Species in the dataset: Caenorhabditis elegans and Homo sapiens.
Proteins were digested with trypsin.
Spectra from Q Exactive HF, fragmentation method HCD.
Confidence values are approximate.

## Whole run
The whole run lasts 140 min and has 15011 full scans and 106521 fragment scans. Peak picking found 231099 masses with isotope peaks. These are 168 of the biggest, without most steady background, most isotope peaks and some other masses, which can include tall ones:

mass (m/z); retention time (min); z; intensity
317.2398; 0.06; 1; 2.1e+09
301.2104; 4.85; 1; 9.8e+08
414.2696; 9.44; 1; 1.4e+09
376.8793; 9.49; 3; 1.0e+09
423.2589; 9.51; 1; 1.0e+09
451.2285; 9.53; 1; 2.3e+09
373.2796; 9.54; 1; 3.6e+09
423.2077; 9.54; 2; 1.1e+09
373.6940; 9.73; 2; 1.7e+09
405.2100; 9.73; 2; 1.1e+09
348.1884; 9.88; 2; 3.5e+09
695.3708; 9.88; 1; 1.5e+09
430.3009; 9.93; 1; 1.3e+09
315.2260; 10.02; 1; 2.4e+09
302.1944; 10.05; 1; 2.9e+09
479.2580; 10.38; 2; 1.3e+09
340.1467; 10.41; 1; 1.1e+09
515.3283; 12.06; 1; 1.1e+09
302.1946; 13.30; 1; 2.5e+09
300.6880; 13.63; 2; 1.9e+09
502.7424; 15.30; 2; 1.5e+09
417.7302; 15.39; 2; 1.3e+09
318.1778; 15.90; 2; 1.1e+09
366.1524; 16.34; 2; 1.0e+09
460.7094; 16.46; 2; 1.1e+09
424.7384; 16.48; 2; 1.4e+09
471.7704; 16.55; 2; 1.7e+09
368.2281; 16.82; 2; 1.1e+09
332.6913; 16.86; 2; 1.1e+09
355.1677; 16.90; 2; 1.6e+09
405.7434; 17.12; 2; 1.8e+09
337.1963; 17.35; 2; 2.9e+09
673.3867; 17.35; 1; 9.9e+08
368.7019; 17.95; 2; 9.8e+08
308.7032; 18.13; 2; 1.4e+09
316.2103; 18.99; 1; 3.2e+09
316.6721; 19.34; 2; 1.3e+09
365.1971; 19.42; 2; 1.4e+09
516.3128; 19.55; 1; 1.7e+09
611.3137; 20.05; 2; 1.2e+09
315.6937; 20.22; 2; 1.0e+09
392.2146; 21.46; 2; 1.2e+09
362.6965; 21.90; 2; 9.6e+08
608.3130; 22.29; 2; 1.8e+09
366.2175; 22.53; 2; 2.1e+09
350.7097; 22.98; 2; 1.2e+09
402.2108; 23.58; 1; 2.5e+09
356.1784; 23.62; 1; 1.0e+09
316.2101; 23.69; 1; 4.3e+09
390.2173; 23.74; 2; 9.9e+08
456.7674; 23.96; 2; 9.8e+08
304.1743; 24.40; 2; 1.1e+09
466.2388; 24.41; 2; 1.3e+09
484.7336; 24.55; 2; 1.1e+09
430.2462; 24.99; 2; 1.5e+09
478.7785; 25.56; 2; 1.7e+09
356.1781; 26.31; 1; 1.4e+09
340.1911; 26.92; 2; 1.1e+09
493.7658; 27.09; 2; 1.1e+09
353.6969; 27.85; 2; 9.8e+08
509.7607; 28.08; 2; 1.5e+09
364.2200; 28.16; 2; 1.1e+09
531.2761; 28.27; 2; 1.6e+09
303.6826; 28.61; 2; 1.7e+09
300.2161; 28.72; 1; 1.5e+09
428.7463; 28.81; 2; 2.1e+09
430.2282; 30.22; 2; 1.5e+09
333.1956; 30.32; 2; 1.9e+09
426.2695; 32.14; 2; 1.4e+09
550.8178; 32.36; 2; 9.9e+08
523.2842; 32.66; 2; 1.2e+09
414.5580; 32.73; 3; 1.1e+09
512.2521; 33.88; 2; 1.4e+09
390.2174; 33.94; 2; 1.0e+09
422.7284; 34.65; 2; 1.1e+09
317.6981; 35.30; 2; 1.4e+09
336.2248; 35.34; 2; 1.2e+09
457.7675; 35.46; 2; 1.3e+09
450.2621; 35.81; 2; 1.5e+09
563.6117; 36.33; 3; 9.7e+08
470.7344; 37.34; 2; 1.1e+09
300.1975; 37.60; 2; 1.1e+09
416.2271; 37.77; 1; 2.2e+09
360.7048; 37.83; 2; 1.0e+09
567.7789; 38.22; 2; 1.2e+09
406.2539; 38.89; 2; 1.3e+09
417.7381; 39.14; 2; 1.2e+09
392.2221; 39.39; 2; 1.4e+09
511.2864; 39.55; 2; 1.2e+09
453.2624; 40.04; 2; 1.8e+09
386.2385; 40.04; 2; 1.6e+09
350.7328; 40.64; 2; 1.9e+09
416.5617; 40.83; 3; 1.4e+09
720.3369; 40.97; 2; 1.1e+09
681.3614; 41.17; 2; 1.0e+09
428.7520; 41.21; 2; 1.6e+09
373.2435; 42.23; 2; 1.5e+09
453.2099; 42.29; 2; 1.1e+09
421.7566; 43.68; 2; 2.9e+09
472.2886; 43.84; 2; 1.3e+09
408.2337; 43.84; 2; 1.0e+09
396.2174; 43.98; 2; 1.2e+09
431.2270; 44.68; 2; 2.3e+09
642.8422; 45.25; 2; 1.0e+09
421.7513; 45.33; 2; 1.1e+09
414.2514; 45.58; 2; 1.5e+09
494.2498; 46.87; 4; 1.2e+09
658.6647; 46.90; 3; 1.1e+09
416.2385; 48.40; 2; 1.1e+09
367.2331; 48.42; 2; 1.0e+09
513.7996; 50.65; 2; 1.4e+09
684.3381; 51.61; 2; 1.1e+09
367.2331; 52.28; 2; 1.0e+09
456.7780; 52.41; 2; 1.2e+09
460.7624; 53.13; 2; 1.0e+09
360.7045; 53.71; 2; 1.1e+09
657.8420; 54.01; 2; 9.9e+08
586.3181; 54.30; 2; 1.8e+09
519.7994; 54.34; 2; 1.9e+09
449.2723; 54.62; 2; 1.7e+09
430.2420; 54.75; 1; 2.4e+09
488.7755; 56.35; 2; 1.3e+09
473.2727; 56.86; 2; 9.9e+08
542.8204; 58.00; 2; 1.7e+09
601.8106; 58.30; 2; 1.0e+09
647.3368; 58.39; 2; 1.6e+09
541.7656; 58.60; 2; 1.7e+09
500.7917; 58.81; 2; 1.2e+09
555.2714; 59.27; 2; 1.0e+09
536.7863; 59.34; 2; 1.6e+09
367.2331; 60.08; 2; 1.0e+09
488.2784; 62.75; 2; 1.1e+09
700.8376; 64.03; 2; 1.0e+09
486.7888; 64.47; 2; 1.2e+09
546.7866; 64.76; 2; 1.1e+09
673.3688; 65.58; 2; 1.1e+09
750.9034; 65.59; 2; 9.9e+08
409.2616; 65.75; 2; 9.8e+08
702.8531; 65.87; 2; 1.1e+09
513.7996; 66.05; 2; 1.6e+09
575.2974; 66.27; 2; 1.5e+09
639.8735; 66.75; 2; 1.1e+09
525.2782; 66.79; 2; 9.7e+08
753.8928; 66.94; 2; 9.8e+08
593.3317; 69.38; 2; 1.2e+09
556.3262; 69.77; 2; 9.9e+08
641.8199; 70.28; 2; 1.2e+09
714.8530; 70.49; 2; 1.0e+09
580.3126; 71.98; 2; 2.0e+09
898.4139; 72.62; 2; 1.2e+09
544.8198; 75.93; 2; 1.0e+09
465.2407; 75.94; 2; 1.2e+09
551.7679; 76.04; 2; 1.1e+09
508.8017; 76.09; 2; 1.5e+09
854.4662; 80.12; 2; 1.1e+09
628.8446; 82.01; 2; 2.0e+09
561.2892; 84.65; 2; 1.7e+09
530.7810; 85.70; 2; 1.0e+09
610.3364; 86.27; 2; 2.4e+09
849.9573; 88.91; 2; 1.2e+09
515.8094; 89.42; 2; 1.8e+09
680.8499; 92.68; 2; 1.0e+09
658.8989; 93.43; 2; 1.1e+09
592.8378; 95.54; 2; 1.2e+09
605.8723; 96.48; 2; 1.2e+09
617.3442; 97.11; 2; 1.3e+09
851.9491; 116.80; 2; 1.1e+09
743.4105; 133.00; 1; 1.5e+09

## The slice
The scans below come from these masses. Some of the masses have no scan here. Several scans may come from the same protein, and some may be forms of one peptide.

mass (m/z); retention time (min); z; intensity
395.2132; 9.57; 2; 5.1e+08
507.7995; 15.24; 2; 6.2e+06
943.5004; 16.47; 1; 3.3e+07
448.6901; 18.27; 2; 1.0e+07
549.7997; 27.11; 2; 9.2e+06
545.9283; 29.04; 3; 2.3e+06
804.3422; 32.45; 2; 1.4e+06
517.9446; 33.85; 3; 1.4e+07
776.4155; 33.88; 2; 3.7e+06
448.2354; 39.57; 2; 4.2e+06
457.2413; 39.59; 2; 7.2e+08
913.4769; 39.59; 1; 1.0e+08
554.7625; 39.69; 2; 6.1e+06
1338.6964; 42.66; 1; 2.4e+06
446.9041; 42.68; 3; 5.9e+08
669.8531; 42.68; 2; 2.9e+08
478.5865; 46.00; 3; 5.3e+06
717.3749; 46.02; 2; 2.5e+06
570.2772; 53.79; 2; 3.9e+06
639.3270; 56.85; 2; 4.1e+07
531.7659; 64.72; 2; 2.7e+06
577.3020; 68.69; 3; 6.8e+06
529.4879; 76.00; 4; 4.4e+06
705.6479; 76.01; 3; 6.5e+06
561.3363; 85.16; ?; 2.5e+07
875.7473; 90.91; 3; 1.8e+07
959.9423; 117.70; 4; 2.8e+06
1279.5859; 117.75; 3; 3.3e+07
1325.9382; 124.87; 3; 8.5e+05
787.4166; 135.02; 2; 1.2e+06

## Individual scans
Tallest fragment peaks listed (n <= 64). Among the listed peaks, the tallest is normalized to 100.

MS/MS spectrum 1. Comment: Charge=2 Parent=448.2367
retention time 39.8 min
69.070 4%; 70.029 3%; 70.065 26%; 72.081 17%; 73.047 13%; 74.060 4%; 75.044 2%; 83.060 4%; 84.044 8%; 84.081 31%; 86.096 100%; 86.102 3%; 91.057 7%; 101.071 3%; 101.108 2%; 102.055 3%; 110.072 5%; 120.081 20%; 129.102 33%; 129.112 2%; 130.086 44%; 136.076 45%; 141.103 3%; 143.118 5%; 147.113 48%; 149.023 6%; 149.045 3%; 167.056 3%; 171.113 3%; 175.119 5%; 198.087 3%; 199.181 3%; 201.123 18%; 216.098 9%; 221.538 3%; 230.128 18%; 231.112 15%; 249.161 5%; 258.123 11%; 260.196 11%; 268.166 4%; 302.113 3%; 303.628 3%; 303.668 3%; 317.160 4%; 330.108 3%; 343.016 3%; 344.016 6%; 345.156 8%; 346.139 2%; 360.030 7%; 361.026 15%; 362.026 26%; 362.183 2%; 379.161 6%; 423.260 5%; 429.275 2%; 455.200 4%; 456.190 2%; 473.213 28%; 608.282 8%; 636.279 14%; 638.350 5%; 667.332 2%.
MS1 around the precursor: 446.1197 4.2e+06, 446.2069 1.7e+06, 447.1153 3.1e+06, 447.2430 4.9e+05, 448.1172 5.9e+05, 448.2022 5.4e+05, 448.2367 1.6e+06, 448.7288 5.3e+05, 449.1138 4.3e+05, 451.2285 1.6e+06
Possible peptides: unidentified

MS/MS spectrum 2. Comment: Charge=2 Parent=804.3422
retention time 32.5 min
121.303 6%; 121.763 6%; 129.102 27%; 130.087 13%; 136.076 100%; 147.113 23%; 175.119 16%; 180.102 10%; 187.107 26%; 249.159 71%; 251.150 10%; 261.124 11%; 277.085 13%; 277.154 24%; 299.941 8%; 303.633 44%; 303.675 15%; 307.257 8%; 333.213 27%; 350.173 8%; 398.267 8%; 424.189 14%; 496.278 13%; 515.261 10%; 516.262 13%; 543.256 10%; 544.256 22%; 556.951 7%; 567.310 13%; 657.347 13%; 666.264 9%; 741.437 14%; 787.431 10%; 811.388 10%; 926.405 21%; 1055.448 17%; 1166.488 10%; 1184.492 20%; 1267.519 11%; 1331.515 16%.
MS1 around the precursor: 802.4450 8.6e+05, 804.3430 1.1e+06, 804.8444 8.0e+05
Possible peptides:
1. YLM(+15.99)EEDEDAYK(+58.01)K | 75%
From: Large ribosomal subunit protein uL18 (RPL5, P46777, Homo sapiens), if the peptide is right
Fragment annotation: 129.102 y1-H2O | 130.087 y1-NH3 | 136.076 immonium Y | 147.113 y1 | 249.159 a2 | 261.124 int. LM(+15.99) | 277.085 int. M(+15.99)E | 277.154 b2 | 333.213 y2 | 350.173 int. YK(+58.01) | 424.189 b3 | 496.278 y3 | 567.310 y4 | 666.264 y10^2 | 811.388 y6 | 926.405 y7 | 1055.448 y8 | 1166.488 y9-H2O | 1184.492 y9 | 1331.515 y10

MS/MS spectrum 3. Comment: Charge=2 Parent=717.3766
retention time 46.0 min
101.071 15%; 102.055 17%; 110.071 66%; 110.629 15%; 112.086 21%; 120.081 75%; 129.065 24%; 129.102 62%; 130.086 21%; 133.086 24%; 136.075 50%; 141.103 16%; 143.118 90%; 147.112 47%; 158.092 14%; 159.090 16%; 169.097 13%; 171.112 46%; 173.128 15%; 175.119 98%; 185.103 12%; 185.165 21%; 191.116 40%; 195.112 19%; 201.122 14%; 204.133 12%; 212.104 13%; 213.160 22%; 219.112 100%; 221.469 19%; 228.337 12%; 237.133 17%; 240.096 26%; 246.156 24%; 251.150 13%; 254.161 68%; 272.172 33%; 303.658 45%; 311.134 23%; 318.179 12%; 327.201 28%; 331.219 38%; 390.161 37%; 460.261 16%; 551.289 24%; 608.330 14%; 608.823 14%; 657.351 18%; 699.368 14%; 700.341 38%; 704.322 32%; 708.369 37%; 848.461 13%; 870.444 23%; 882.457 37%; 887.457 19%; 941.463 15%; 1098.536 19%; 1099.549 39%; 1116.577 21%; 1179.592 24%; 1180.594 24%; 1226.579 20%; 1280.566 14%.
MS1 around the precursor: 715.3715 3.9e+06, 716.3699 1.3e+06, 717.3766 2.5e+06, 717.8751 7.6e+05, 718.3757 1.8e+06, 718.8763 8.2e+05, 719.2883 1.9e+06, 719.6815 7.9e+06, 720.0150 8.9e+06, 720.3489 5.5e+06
Possible peptides:
1. FAVGTAGLGAEERR | 90%
From: Beta-1,3-galactosyltransferase 6 (B3GALT6, Q96L58, Homo sapiens)
Fragment annotation: 102.055 immonium E | 112.086 immonium R-NH3 | 120.081 immonium F | 158.092 y1-NH3 | 175.119 y1 | 191.116 a2 | 219.112 b2 | 318.179 b3 | 331.219 y2 | 460.261 y3 | 608.330 y12^2 | 700.341 y6-NH3 | 708.369 p-H2O^2 | 870.444 y8-NH3 | 887.457 y8 | 941.463 y9-NH3 | 1099.549 y11-NH3 | 1116.577 y11

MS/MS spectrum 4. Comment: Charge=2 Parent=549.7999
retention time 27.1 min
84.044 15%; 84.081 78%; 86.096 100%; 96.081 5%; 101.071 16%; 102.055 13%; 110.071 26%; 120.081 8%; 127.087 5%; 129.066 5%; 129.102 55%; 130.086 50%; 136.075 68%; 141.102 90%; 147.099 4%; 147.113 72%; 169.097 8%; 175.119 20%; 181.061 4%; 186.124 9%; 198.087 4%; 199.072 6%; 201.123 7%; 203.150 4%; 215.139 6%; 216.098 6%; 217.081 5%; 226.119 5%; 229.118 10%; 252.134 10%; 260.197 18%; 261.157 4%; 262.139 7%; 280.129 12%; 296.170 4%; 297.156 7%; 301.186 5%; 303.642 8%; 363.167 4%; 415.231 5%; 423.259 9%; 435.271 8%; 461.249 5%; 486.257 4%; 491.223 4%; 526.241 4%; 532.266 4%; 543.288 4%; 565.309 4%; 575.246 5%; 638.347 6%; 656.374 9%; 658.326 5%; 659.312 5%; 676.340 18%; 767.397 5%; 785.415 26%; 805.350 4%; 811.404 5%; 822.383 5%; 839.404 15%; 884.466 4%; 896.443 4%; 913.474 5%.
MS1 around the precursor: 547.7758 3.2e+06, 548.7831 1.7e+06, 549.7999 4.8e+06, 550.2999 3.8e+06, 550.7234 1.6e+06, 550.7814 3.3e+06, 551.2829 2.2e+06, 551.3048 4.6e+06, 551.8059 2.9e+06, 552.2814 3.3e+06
Possible peptides:
1. K(+57.02)QFSQYIK | 80%
2. (+57.02)-KQFSQYIK | 10%
From: Large ribosomal subunit protein uL18 (RPL5, P46777, Homo sapiens)
Fragment annotation (first sequence): 84.044 immonium Q-NH3 | 84.081 immonium K-NH3 | 86.096 immonium L/I | 101.071 immonium Q | 120.081 immonium F | 129.102 y1-H2O | 130.086 y1-NH3 | 136.075 immonium Y | 147.113 y1 | 198.087 int. SQ-H2O | 216.098 int. SQ | 260.197 y2 | 296.170 b2-H2O | 297.156 b2-NH3 | 363.167 int. QFS | 423.259 y3 | 461.249 b3 | 491.223 int. QFSQ | 638.347 y5 | 658.326 b5-H2O | 659.312 b5-NH3 | 676.340 b5 | 767.397 y6-H2O | 785.415 y6 | 811.404 a6 | 822.383 b6-NH3 | 839.404 b6 | 896.443 y7-NH3 | 913.474 y7

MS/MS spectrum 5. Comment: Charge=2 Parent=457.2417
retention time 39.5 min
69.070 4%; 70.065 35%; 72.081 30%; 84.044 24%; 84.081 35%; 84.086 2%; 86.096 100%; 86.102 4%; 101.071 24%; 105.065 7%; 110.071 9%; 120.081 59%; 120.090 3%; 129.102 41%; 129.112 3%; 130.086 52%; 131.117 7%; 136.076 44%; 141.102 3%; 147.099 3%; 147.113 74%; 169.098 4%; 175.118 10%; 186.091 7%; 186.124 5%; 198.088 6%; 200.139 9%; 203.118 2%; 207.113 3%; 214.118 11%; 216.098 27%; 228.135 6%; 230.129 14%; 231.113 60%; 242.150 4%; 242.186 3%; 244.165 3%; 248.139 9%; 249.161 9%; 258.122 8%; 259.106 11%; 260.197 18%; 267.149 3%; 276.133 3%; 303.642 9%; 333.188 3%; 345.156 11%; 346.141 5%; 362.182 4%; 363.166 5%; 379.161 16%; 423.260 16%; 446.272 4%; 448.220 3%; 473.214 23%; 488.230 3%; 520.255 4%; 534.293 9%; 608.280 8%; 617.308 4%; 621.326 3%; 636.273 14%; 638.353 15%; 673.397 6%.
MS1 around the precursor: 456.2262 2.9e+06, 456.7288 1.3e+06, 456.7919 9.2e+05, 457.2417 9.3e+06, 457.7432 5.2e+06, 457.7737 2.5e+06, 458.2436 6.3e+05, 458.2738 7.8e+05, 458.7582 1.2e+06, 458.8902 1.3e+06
Possible peptides:
1. QFSQYIK | 99%
From: Large ribosomal subunit protein uL18 (RPL5, P46777, Homo sapiens)
Fragment annotation: 84.044 immonium Q-NH3 | 84.081 immonium K-NH3 | 86.096 immonium L/I | 101.071 a1 | 120.081 immonium F | 129.102 y1-H2O | 130.086 y1-NH3 | 136.076 immonium Y | 147.113 y1 | 198.088 int. SQ-H2O | 216.098 int. SQ | 242.186 y2-H2O | 248.139 a2 | 258.122 b2-H2O | 259.106 b2-NH3 | 260.197 y2 | 276.133 b2 | 345.156 b3-H2O | 346.141 b3-NH3 | 363.166 b3 | 379.161 int. SQY | 423.260 y3 | 473.214 b4-H2O | 534.293 y4-NH3 | 621.326 y5-NH3 | 636.273 b5-H2O | 638.353 y5

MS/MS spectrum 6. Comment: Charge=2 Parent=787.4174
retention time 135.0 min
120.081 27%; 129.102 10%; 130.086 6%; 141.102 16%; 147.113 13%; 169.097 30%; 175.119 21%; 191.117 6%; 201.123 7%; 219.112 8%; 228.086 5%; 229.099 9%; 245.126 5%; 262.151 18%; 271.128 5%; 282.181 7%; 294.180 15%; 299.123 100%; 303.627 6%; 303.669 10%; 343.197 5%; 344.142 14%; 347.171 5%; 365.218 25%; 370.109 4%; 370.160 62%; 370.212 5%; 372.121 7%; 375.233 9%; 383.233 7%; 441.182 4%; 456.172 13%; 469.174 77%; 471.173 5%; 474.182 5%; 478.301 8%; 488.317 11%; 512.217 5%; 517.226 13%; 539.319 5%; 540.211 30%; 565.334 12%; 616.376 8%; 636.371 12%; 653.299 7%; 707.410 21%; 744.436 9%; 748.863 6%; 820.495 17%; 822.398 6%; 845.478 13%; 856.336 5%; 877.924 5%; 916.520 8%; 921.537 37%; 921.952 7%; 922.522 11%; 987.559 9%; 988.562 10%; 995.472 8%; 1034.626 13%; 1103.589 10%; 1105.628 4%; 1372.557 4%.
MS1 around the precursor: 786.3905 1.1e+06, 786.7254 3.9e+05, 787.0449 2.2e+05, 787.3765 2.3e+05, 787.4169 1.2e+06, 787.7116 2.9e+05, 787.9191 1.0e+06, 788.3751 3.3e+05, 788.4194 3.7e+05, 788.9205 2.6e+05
Possible peptides:
1. C(+39.99)LDPALTIAASLAFK | 70%
From: Putative ATP-dependent RNA helicase DHX57 (DHX57, Q6P158, Homo sapiens), if the peptide is right
Fragment annotation: 120.081 immonium F | 129.102 y1-H2O | 130.086 y1-NH3 | 147.113 y1 | 229.099 a2 | 282.181 int. PAL | 294.180 y2 | 343.197 int. IAAS | 365.218 y3 | 372.121 b3 | 441.182 a4 | 469.174 b4 | 478.301 y4 | 512.217 a5 | 540.211 b5 | 565.334 y5 | 636.371 y6 | 653.299 b6 | 707.410 y7 | 820.495 y8 | 921.537 y9 | 1034.626 y10

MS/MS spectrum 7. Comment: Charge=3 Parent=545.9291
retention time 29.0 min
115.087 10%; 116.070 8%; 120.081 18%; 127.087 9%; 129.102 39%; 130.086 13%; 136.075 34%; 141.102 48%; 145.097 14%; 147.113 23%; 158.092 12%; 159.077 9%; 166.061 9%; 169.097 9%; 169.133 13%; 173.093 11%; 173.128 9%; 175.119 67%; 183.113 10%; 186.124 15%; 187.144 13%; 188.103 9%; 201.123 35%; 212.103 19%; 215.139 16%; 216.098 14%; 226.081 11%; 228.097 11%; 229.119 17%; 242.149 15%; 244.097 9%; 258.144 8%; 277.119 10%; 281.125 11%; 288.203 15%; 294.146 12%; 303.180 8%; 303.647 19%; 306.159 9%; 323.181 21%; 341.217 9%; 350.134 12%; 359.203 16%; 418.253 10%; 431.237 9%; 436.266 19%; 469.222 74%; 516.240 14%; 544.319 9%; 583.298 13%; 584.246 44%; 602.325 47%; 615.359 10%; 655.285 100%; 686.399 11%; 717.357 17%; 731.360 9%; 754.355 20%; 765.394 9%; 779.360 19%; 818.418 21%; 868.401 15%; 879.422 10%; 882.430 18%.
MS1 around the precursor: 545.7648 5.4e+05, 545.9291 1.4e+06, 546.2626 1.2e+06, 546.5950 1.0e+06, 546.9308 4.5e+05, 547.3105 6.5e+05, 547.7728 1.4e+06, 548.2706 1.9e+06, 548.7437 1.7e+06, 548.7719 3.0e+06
Possible peptides:
1. K(+57.02)HIM(+15.99)GQNVADYMR | 45%
2. (+57.02)-KHIM(+15.99)GQNVADYMR | 15%
3. KH(+57.02)IM(+15.99)GQNVADYMR | 15%
From: Large ribosomal subunit protein uL18 (RPL5, P46777, Homo sapiens), if the peptide is right
Fragment annotation (first sequence): 136.075 immonium Y | 158.092 y1-NH3 | 175.119 y1 | 306.159 y2 | 323.181 b2 | 350.134 int. ADY | 418.253 b3-H2O | 436.266 b3 | 469.222 y3 | 583.298 b4 | 584.246 y4 | 655.285 y5 | 754.355 y6 | 868.401 y7 | 882.430 b7

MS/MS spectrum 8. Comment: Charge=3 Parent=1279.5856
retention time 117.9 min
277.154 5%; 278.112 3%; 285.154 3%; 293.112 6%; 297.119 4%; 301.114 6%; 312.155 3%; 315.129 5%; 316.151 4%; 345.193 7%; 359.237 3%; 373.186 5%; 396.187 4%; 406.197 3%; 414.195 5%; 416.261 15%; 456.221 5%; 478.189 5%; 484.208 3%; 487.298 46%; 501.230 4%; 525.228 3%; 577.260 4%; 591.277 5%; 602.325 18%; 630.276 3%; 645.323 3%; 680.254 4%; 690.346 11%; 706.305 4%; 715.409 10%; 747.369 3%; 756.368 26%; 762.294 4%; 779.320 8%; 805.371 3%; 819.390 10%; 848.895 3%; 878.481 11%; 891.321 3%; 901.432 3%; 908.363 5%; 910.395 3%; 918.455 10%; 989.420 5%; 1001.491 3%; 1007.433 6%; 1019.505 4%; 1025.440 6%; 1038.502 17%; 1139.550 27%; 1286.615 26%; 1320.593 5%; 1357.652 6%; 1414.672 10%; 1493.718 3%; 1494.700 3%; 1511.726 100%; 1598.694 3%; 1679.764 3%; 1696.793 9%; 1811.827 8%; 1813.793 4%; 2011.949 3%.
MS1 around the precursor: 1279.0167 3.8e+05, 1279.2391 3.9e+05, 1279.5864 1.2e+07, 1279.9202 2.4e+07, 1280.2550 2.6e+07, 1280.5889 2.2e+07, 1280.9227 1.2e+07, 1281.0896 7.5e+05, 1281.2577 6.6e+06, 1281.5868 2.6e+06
Possible peptides:
1. IYEGQVEVTGDEYNVESIDGQPGAFTC(+57.02)YLDAGLAR | 99%
From: Large ribosomal subunit protein uL18 (RPL5, P46777, Homo sapiens)
Fragment annotation: 277.154 b2 | 278.112 int. YN | 285.154 int. GQV | 293.112 int. YE | 297.119 int. EGQ-H2O | 301.114 int. DGQ | 315.129 int. EGQ | 316.151 int. VES | 359.237 y3 | 373.186 int. PGAF | 406.197 b3 | 414.195 int. EGQV | 416.261 y4 | 478.189 int. YEGQ | 487.298 y5 | 591.277 b5 | 602.325 y6 | 690.346 b6 | 715.409 y7 | 747.369 y14-H2O^2 | 756.368 y14^2 | 819.390 b7 | 878.481 y8 | 901.432 b8-NH3 | 918.455 b8 | 1001.491 b9-H2O | 1019.505 b9 | 1038.502 y9 | 1139.550 y10 | 1286.615 y11 | 1320.593 b12 | 1357.652 y12 | 1414.672 y13 | 1493.718 y14-H2O | 1494.700 y14-NH3 | 1511.726 y14 | 1811.827 y17 | 2011.949 y19

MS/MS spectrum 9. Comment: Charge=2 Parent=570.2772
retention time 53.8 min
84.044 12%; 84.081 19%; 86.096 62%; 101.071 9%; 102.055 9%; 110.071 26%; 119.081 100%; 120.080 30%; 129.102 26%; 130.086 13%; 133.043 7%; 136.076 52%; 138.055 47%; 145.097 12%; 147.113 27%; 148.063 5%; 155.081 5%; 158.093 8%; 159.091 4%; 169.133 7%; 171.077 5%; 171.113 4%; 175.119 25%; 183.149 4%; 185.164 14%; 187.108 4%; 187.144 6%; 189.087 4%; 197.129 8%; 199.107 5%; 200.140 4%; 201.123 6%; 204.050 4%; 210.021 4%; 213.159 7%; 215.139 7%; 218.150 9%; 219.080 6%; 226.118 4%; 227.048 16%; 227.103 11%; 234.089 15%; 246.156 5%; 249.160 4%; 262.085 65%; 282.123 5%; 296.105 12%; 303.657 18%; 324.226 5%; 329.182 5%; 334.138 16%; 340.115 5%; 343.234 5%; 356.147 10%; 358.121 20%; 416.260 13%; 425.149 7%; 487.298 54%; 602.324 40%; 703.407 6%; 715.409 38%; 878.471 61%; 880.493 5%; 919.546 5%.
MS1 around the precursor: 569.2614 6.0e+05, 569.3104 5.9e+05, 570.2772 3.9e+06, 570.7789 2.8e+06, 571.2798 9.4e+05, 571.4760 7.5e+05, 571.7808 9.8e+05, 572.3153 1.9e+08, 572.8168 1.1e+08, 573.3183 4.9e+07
Against scan 8, this peptide measures about 2697.20 Da lighter. The peaks in common include that scan's y4, y5, y6, y7 and y8.
Possible peptides:
1. TC(+57.02)YLDAGLAR | 99%
From: Large ribosomal subunit protein uL18 (RPL5, P46777, Homo sapiens)
Fragment annotation: 86.096 immonium L/I | 133.043 immonium C(cam) | 136.076 immonium Y | 158.093 y1-NH3 | 171.113 int. GL | 175.119 y1 | 234.089 a2 | 246.156 y2 | 262.085 b2 | 416.260 y4 | 425.149 b3 | 487.298 y5 | 602.324 y6 | 715.409 y7 | 878.471 y8

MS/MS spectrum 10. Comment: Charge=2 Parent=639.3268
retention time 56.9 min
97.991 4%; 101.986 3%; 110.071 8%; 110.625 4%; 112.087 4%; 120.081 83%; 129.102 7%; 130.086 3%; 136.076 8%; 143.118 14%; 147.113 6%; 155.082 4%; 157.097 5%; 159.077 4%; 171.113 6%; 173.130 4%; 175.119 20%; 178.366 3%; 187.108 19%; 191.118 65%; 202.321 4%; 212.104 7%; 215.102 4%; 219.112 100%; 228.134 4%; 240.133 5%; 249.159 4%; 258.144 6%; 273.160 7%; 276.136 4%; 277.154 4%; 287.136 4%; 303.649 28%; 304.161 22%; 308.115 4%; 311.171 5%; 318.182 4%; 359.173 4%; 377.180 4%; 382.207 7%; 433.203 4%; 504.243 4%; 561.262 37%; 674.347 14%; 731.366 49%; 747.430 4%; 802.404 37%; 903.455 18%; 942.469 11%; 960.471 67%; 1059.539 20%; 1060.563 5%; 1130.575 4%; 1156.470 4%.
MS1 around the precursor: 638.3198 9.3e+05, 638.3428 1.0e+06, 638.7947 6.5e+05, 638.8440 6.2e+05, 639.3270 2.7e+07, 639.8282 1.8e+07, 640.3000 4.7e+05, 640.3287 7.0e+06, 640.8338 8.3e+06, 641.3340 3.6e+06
Relative to scan 3, the neutral mass is about 156.10 Da lighter. The peaks in common include scan 3's b2, b3 and y1. Moved by the same mass: that scan's y3 to 304.161 (y2 here), y8 to 731.366 (y7 here), y11 to 960.471 (y10 here).
Possible peptides:
1. FAVGTAGLGAEER | 99%
From: Beta-1,3-galactosyltransferase 6 (B3GALT6, Q96L58, Homo sapiens)
Fragment annotation: 112.087 immonium R-NH3 | 120.081 immonium F | 129.102 int. VG-CO | 143.118 int. AV-CO | 157.097 int. VG | 159.077 int. GT | 171.113 int. AV | 175.119 y1 | 191.118 a2 | 219.112 b2 | 228.134 int. AVG | 240.133 int. VGT-H2O | 258.144 int. VGT | 287.136 y2-NH3 | 304.161 y2 | 318.182 b3 | 433.203 y3 | 504.243 y4 | 561.262 y5 | 674.347 y6 | 731.366 y7 | 802.404 y8 | 903.455 y9 | 942.469 y10-H2O | 960.471 y10 | 1059.539 y11 | 1130.575 y12

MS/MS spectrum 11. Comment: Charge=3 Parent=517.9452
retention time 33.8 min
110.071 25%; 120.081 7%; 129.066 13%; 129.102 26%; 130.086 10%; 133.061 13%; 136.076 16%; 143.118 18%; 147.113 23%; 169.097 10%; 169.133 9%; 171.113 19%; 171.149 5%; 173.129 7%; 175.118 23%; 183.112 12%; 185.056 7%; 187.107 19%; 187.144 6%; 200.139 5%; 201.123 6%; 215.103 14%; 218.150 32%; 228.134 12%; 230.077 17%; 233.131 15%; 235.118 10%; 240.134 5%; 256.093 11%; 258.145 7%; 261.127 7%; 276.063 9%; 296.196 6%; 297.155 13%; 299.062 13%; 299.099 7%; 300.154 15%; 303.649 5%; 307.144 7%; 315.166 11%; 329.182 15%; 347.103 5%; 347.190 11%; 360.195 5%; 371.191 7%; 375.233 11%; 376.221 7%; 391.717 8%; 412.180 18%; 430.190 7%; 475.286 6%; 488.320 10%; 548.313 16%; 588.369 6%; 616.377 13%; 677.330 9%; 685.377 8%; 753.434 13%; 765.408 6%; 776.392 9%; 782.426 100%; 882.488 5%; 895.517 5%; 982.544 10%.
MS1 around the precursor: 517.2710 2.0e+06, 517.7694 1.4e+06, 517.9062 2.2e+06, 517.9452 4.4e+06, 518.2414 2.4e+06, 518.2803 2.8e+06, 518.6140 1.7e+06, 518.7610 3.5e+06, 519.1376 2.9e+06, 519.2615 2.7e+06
Possible peptides:
1. GAVDGGLSIPHSTK(+57.02)R | 70%
From: Large ribosomal subunit protein uL18 (RPL5, P46777, Homo sapiens), if the peptide is right
Fragment annotation: 110.071 immonium H | 129.066 b2 | 175.118 y1 | 200.139 a3 | 228.134 b3 | 230.077 int. DGG | 240.134 int. GLS-H2O | 258.145 int. GLS | 315.166 int. GGLS | 391.717 y6^2 | 548.313 y4 | 685.377 y5 | 782.426 y6 | 895.517 y7 | 982.544 y8

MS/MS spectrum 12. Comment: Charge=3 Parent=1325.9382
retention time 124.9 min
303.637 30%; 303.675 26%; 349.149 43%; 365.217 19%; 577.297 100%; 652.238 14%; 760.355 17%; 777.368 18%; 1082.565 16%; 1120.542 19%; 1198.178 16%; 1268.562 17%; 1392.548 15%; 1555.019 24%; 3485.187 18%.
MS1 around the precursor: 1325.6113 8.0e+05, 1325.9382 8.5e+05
Possible peptides:
1. NAYLSDLLPENISGSQQNN(+0.98)DLDASSEDFSGTLPDFAK selected as M+2 | 15%
2. NAYLSDLLPENISGSQQN(+0.98)NDLDASSEDFSGTLPDFAK selected as M+2 | 15%
3. NAYLSDLLPEN(+0.98)ISGSQQNNDLDASSEDFSGTLPDFAK selected as M+2 | 15%
From: DNA helicase B (HELB, Q8NG08, Homo sapiens), if the peptide is right
Fragment annotation (first sequence): 349.149 b3 | 365.217 y3 | 577.297 y5 | 760.355 b7-NH3 | 777.368 b7

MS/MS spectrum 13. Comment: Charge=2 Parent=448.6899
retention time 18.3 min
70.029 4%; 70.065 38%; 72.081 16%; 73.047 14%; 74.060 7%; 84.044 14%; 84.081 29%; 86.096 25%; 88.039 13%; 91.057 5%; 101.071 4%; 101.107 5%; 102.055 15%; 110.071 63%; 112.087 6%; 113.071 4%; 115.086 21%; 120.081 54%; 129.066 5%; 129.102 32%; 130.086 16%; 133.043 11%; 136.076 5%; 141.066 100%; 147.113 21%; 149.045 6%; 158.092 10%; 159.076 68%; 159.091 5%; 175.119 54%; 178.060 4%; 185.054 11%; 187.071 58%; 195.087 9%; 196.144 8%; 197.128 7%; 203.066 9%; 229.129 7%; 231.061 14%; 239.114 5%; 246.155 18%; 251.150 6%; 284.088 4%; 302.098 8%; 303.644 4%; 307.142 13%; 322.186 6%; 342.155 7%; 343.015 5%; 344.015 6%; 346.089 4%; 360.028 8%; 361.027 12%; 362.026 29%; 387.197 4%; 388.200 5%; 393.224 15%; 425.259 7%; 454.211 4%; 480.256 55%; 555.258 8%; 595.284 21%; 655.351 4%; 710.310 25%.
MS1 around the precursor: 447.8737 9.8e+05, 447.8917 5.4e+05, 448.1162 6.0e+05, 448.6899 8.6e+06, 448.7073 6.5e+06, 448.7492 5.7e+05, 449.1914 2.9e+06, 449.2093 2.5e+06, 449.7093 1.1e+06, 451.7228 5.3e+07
Possible peptides:
1. ADDDSFAR | 99%
From: Beta-1,3-galactosyltransferase 6 (B3GALT6, Q96L58, Homo sapiens)
Fragment annotation: 88.039 immonium D | 112.087 immonium R-NH3 | 120.081 immonium F | 158.092 y1-NH3 | 159.076 a2 | 175.119 y1 | 187.071 b2 | 229.129 y2-NH3 | 246.155 y2 | 284.088 b3-H2O | 302.098 b3 | 346.089 int. DDD | 393.224 y3 | 480.256 y4 | 595.284 y5 | 710.310 y6

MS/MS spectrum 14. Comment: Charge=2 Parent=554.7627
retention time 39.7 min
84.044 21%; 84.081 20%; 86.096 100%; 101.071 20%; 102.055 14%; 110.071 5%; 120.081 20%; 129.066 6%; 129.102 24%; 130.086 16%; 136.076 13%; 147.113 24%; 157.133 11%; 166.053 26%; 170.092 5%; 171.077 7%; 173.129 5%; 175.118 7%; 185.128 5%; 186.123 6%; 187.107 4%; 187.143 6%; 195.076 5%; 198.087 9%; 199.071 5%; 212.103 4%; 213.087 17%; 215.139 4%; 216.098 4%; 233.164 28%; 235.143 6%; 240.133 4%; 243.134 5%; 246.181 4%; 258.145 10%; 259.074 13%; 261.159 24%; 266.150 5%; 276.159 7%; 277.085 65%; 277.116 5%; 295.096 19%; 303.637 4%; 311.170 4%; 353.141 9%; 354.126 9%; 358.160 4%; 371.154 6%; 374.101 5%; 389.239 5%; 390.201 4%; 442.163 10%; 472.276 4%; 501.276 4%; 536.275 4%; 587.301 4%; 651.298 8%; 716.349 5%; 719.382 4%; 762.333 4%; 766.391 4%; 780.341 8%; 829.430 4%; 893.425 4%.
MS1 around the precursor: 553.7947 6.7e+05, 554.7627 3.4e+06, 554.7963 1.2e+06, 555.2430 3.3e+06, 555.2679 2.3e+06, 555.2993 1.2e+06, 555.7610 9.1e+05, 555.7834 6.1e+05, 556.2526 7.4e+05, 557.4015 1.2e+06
Possible peptides:
1. QSLEDM(+15.99)LEK | 99%
From: Beta-1,3-galactosyltransferase 6 (B3GALT6, Q96L58, Homo sapiens)
Fragment annotation: 84.044 immonium E-H2O | 84.081 immonium K-NH3 | 86.096 immonium L/I | 101.071 a1 | 102.055 immonium E | 129.102 y1-H2O | 130.086 y1-NH3 | 147.113 y1 | 198.087 b2-H2O | 199.071 b2-NH3 | 216.098 b2 | 258.145 y2-H2O | 276.159 y2 | 311.170 b3-H2O | 358.160 int. LED | 389.239 y3 | 472.276 y4-CH4SO | 536.275 y4 | 587.301 y5-CH4SO | 651.298 y5 | 716.349 y6-CH4SO | 762.333 y6-H2O | 780.341 y6 | 829.430 y7-CH4SO | 893.425 y7

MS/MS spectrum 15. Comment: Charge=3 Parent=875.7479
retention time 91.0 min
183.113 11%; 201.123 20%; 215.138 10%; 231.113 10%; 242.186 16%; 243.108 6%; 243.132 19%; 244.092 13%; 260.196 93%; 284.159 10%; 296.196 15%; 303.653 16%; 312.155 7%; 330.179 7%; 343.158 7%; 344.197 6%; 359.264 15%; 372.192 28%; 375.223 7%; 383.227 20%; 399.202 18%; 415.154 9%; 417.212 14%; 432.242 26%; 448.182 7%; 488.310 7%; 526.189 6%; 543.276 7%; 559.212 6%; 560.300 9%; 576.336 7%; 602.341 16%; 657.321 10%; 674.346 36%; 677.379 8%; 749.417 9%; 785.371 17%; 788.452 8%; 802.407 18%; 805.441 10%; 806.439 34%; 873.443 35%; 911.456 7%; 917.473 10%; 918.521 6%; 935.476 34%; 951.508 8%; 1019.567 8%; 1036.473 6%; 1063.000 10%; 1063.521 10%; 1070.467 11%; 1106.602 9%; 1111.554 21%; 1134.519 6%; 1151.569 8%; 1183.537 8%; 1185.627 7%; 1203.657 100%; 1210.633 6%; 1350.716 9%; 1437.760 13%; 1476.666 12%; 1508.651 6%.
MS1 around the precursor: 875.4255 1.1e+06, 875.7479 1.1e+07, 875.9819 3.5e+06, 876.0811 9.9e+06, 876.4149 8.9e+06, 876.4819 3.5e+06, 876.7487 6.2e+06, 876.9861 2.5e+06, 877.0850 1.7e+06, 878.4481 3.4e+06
Possible peptides:
1. AGDQQSEAEM(+15.99)SSTWSAGRLLELSR | 25%
Fragment annotation: 244.092 b3 | 911.456 y16-NH3^2 | 1063.521 y19^2

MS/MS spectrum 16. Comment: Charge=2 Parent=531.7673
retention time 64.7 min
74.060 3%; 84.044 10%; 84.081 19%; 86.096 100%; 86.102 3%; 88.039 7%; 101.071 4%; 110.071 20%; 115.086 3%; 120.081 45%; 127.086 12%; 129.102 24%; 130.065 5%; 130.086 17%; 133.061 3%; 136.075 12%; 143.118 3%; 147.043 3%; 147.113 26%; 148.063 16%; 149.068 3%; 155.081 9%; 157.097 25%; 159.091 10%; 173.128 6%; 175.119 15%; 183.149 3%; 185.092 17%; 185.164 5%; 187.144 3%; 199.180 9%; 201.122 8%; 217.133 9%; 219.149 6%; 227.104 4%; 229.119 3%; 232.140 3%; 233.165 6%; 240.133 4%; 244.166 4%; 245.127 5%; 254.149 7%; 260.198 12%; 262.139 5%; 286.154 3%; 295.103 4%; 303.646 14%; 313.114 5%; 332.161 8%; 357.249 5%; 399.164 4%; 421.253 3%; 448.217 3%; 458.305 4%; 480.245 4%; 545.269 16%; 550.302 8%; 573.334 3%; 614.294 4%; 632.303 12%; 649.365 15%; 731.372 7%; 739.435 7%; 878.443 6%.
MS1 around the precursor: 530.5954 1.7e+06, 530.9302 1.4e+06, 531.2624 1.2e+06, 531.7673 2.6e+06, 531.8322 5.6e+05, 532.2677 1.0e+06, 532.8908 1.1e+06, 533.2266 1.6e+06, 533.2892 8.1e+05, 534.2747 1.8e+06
Possible peptides:
1. SPFVSPWDK | 99%
From: Putative ATP-dependent RNA helicase DHX57 (DHX57, Q6P158, Homo sapiens)
Fragment annotation: 84.081 immonium K-NH3 | 88.039 immonium D | 120.081 immonium F | 129.102 y1-H2O | 130.086 y1-NH3 | 147.113 y1 | 157.097 a2 | 159.091 immonium W | 185.092 b2 | 262.139 y2 | 332.161 b3 | 399.164 int. PWD | 448.217 y3 | 545.269 y4 | 614.294 y5-H2O | 632.303 y5 | 731.372 y6 | 878.443 y7

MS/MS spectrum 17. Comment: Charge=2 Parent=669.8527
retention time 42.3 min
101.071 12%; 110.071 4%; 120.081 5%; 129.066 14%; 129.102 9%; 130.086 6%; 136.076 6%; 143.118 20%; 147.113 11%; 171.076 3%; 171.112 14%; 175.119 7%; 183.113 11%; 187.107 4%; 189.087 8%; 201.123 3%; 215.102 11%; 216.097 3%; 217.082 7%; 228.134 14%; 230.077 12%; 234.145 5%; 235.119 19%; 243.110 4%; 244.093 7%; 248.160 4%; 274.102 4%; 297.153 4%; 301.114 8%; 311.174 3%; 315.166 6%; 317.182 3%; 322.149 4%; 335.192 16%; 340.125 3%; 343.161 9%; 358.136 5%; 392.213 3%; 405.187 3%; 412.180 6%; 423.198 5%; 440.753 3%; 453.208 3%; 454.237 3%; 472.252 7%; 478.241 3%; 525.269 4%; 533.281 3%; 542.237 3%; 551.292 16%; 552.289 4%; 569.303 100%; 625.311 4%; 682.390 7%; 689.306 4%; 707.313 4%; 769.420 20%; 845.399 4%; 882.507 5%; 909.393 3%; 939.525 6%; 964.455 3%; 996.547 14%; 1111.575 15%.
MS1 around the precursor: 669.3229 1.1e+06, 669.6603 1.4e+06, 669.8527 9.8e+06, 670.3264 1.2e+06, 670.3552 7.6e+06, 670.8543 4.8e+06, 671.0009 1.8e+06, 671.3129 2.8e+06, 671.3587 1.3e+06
Possible peptides:
1. GAVDGGLSIPHSTK | 99%
From: Large ribosomal subunit protein uL18 (RPL5, P46777, Homo sapiens)
Fragment annotation: 101.071 a2 | 110.071 immonium H | 129.066 b2 | 129.102 y1-H2O | 130.086 y1-NH3 | 143.118 int. AV-CO | 147.113 y1 | 171.076 int. ST-H2O | 171.112 int. AV | 183.113 int. LS-H2O | 187.107 int. VD-CO | 189.087 int. ST | 201.123 int. LS | 215.102 int. VD | 228.134 b3 | 230.077 int. DGG | 235.119 int. PH | 248.160 y2 | 315.166 a4 | 317.182 y3-H2O | 322.149 int. PHS | 335.192 y3 | 343.161 b4 | 423.198 int. PHST | 454.237 y4-H2O | 472.252 y4 | 551.292 y5-H2O | 569.303 y5 | 682.390 y6 | 769.420 y7 | 882.507 y8 | 939.525 y9 | 996.547 y10 | 1111.575 y11

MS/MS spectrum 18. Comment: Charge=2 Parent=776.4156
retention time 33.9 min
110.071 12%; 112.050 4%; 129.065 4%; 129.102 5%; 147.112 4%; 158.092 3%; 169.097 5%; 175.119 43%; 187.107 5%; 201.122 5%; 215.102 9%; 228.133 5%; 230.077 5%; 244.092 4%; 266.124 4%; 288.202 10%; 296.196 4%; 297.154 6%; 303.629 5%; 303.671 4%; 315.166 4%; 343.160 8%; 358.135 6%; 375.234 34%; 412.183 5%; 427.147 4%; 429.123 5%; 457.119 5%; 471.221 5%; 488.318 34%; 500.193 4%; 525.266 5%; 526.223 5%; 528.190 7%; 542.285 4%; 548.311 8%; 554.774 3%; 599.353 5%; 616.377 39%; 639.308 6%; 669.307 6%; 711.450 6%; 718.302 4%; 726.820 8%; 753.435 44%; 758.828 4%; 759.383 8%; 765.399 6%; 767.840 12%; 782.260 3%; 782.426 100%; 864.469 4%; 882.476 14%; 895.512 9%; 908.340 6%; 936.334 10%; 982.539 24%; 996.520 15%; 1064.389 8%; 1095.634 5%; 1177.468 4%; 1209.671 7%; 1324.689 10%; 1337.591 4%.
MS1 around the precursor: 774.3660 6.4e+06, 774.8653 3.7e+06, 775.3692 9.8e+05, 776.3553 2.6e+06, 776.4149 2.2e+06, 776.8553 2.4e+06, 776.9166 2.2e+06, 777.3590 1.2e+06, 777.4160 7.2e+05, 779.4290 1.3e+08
Compared with scan 17, the neutral mass is about 213.13 Da heavier. The peaks in common include scan 17's b2, b3 and b4. Shifted by that mass: that scan's y3 to 548.311 (y4 here), y5 to 782.426 (y6 here), y6 to 895.512 (y7 here), y7 to 982.539 (y8 here), y8 to 1095.634 (y9 here).
Possible peptides:
1. GAVDGGLSIPHSTK(+57.02)R | 70%
From: Large ribosomal subunit protein uL18 (RPL5, P46777, Homo sapiens), if the peptide is right
Fragment annotation: 110.071 immonium H | 129.065 b2 | 158.092 y1-NH3 | 175.119 y1 | 228.133 b3 | 230.077 int. DGG | 315.166 a4 | 343.160 b4 | 548.311 y4 | 639.308 b8-H2O | 765.399 y6-NH3 | 782.426 y6 | 895.512 y7 | 982.539 y8 | 1095.634 y9 | 1209.671 y11 | 1324.689 y12

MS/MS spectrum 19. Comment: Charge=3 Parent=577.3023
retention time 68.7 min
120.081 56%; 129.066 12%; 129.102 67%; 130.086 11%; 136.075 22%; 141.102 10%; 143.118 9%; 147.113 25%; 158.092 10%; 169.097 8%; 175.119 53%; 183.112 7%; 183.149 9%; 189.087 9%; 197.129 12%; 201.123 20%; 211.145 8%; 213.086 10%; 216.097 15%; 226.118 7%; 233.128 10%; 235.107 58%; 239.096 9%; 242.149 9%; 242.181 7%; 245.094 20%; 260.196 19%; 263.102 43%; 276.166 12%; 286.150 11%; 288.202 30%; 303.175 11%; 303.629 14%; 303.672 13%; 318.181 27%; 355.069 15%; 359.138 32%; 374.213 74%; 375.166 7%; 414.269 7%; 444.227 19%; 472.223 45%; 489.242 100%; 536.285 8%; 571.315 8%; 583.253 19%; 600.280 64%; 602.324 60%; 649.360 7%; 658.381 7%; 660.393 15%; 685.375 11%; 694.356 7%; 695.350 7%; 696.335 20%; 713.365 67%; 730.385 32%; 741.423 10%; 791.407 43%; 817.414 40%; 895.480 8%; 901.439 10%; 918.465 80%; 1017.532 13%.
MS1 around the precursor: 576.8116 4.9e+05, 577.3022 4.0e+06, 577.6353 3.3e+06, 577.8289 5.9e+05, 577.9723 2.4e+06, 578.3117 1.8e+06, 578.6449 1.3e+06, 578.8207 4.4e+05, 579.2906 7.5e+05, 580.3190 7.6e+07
Possible peptides:
1. PM(+15.99)NIQLVTSQIDAQR | 99%
From: THO complex subunit 4 (ALYREF, Q86V81, Homo sapiens)
Fragment annotation: 158.092 y1-NH3 | 175.119 y1 | 183.112 int. VT-H2O | 189.087 int. TS | 201.123 int. VT | 216.097 int. SQ | 242.149 int. IQ | 245.094 b2 | 286.150 y2-NH3 | 303.175 y2 | 359.138 b3 | 374.213 y3 | 375.166 int. M(+15.99)NI | 444.227 a4 | 472.223 b4 | 489.242 y4 | 536.285 b5-CH4SO | 583.253 b5-NH3 | 600.280 b5 | 602.324 y5 | 695.350 b6-H2O | 696.335 b6-NH3 | 713.365 b6 | 730.385 y6 | 817.414 y7 | 895.480 b8-H2O | 901.439 y8-NH3 | 918.465 y8 | 1017.532 y9

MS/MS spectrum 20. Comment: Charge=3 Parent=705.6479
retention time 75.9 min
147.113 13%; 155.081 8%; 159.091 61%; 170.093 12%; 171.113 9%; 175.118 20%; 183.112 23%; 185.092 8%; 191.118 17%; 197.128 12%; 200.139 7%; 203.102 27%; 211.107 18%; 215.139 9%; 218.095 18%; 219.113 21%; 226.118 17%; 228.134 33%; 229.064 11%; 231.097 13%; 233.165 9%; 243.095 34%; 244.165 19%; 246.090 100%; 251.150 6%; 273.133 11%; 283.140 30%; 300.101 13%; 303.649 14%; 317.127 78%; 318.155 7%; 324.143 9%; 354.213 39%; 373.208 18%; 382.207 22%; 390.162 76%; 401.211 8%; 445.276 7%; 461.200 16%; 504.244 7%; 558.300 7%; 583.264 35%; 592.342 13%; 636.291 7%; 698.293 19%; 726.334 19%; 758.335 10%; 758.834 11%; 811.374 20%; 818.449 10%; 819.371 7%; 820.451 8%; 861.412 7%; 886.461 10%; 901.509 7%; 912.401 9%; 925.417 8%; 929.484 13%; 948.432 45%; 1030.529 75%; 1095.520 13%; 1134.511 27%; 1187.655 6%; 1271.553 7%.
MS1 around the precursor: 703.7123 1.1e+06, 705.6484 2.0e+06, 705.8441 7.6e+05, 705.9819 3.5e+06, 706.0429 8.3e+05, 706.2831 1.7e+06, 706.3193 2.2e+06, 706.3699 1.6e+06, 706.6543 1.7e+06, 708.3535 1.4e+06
Possible peptides:
1. LNWGEPM(+15.99)HWHLDMYNR | 99%
From: NADH dehydrogenase [ubiquinone] 1 beta subcomplex subunit 8, mitochondrial (NDUFB8, O95169, Homo sapiens)
Fragment annotation: 159.091 immonium W | 175.118 y1 | 200.139 a2 | 211.107 b2-NH3 | 228.134 b2 | 461.200 int. HWH | 583.264 y4 | 636.291 y9^2 | 698.293 y5 | 726.334 y11-CH4SO^2 | 758.335 y11^2 | 758.834 y11^2 M+1 | 811.374 y6 | 948.432 y7 | 1134.511 y8

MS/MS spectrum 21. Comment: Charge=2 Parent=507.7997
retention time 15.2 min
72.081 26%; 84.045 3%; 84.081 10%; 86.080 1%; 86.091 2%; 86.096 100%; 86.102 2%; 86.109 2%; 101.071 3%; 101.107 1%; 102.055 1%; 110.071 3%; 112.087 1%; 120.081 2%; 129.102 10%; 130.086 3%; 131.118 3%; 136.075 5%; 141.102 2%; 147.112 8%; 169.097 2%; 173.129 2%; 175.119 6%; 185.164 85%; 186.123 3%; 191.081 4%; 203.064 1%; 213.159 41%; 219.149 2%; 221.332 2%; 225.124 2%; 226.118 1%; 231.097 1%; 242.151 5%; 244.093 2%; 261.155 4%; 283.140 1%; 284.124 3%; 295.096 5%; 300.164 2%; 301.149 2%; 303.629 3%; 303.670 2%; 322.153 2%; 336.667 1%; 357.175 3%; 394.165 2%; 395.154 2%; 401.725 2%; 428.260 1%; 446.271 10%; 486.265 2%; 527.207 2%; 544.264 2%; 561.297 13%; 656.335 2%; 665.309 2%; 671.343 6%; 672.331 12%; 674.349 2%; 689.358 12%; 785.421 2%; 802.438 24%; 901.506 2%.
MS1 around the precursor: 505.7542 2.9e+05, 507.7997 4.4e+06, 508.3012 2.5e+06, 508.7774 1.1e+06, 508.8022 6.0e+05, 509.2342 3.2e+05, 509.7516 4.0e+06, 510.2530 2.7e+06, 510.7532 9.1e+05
Possible peptides:
1. LVIQDK(+57.02)NK | 70%
From: Large ribosomal subunit protein uL18 (RPL5, P46777, Homo sapiens), if the peptide is right
Fragment annotation: 72.081 immonium V | 84.045 immonium Q-NH3 | 84.081 immonium K-NH3 | 86.096 immonium L/I | 101.071 immonium Q | 101.107 immonium K | 129.102 y1-H2O | 130.086 y1-NH3 | 147.112 y1 | 185.164 a2 | 213.159 b2 | 242.151 int. IQ | 244.093 int. QD | 261.155 y2 | 300.164 int. K(+57.02)N | 301.149 int. DK(+57.02) | 336.667 y5-NH3^2 | 357.175 int. IQD | 401.725 y6^2 | 428.260 y3-H2O | 446.271 y3 | 544.264 y4-NH3 | 561.297 y4 | 671.343 y5-H2O | 672.331 y5-NH3 | 689.358 y5 | 785.421 y6-NH3 | 802.438 y6 | 901.506 y7

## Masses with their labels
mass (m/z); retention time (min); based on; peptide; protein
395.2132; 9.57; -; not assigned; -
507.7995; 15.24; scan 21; LVIQDK(+57.02)NK (uncertain); RPL5, if the peptide is right
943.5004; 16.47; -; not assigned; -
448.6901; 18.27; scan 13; ADDDSFAR; B3GALT6
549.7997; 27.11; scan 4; K(+57.02)QFSQYIK (site uncertain); RPL5
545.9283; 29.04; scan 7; K(+57.02)HIM(+15.99)GQNVADYMR (only a guess); RPL5, if the peptide is right
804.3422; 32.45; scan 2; YLM(+15.99)EEDEDAYK(+58.01)K (uncertain); RPL5, if the peptide is right
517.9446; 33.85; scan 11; GAVDGGLSIPHSTK(+57.02)R (uncertain); RPL5, if the peptide is right
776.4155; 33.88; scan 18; GAVDGGLSIPHSTK(+57.02)R (uncertain); RPL5, if the peptide is right
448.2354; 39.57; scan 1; not assigned; -
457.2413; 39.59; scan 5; QFSQYIK; RPL5
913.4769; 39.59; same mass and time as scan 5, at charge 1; QFSQYIK; RPL5
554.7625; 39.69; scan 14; QSLEDM(+15.99)LEK; B3GALT6
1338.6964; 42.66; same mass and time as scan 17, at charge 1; GAVDGGLSIPHSTK; RPL5
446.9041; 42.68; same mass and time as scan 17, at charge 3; GAVDGGLSIPHSTK; RPL5
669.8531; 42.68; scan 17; GAVDGGLSIPHSTK; RPL5
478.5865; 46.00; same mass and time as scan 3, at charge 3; FAVGTAGLGAEERR; B3GALT6
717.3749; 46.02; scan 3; FAVGTAGLGAEERR; B3GALT6
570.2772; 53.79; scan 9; TC(+57.02)YLDAGLAR; RPL5
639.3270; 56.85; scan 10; FAVGTAGLGAEER; B3GALT6
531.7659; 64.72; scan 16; SPFVSPWDK; DHX57
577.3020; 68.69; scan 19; PM(+15.99)NIQLVTSQIDAQR; ALYREF
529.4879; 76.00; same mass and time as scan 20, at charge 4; LNWGEPM(+15.99)HWHLDMYNR; NDUFB8
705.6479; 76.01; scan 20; LNWGEPM(+15.99)HWHLDMYNR; NDUFB8
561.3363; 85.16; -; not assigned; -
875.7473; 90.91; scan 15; AGDQQSEAEM(+15.99)SSTWSAGRLLELSR (only a guess); -
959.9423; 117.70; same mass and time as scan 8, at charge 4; IYEGQVEVTGDEYNVESIDGQPGAFTC(+57.02)YLDAGLAR; RPL5
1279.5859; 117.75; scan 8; IYEGQVEVTGDEYNVESIDGQPGAFTC(+57.02)YLDAGLAR; RPL5
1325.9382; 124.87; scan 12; NAYLSDLLPENISGSQQNN(+0.98)DLDASSEDFSGTLPDFAK selected as M+2 (only a guess); HELB, if the peptide is right
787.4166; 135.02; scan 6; C(+39.99)LDPALTIAASLAFK (uncertain); DHX57, if the peptide is right

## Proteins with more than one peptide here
- Scans 3, 10, 13 and 14: 4 peptides of Beta-1,3-galactosyltransferase 6 (B3GALT6, Q96L58, Homo sapiens). These scans cover residues 94-107, 155-162 and 281-289 of its 329 residues.
- Scans 4, 5, 8, 9 and 17: 5 peptides of Large ribosomal subunit protein uL18 (RPL5, P46777, Homo sapiens). These scans cover residues 118-152, 165-178 and 221-228 of its 297 residues. Scans 2, 7, 11, 18 and 21 may belong here too.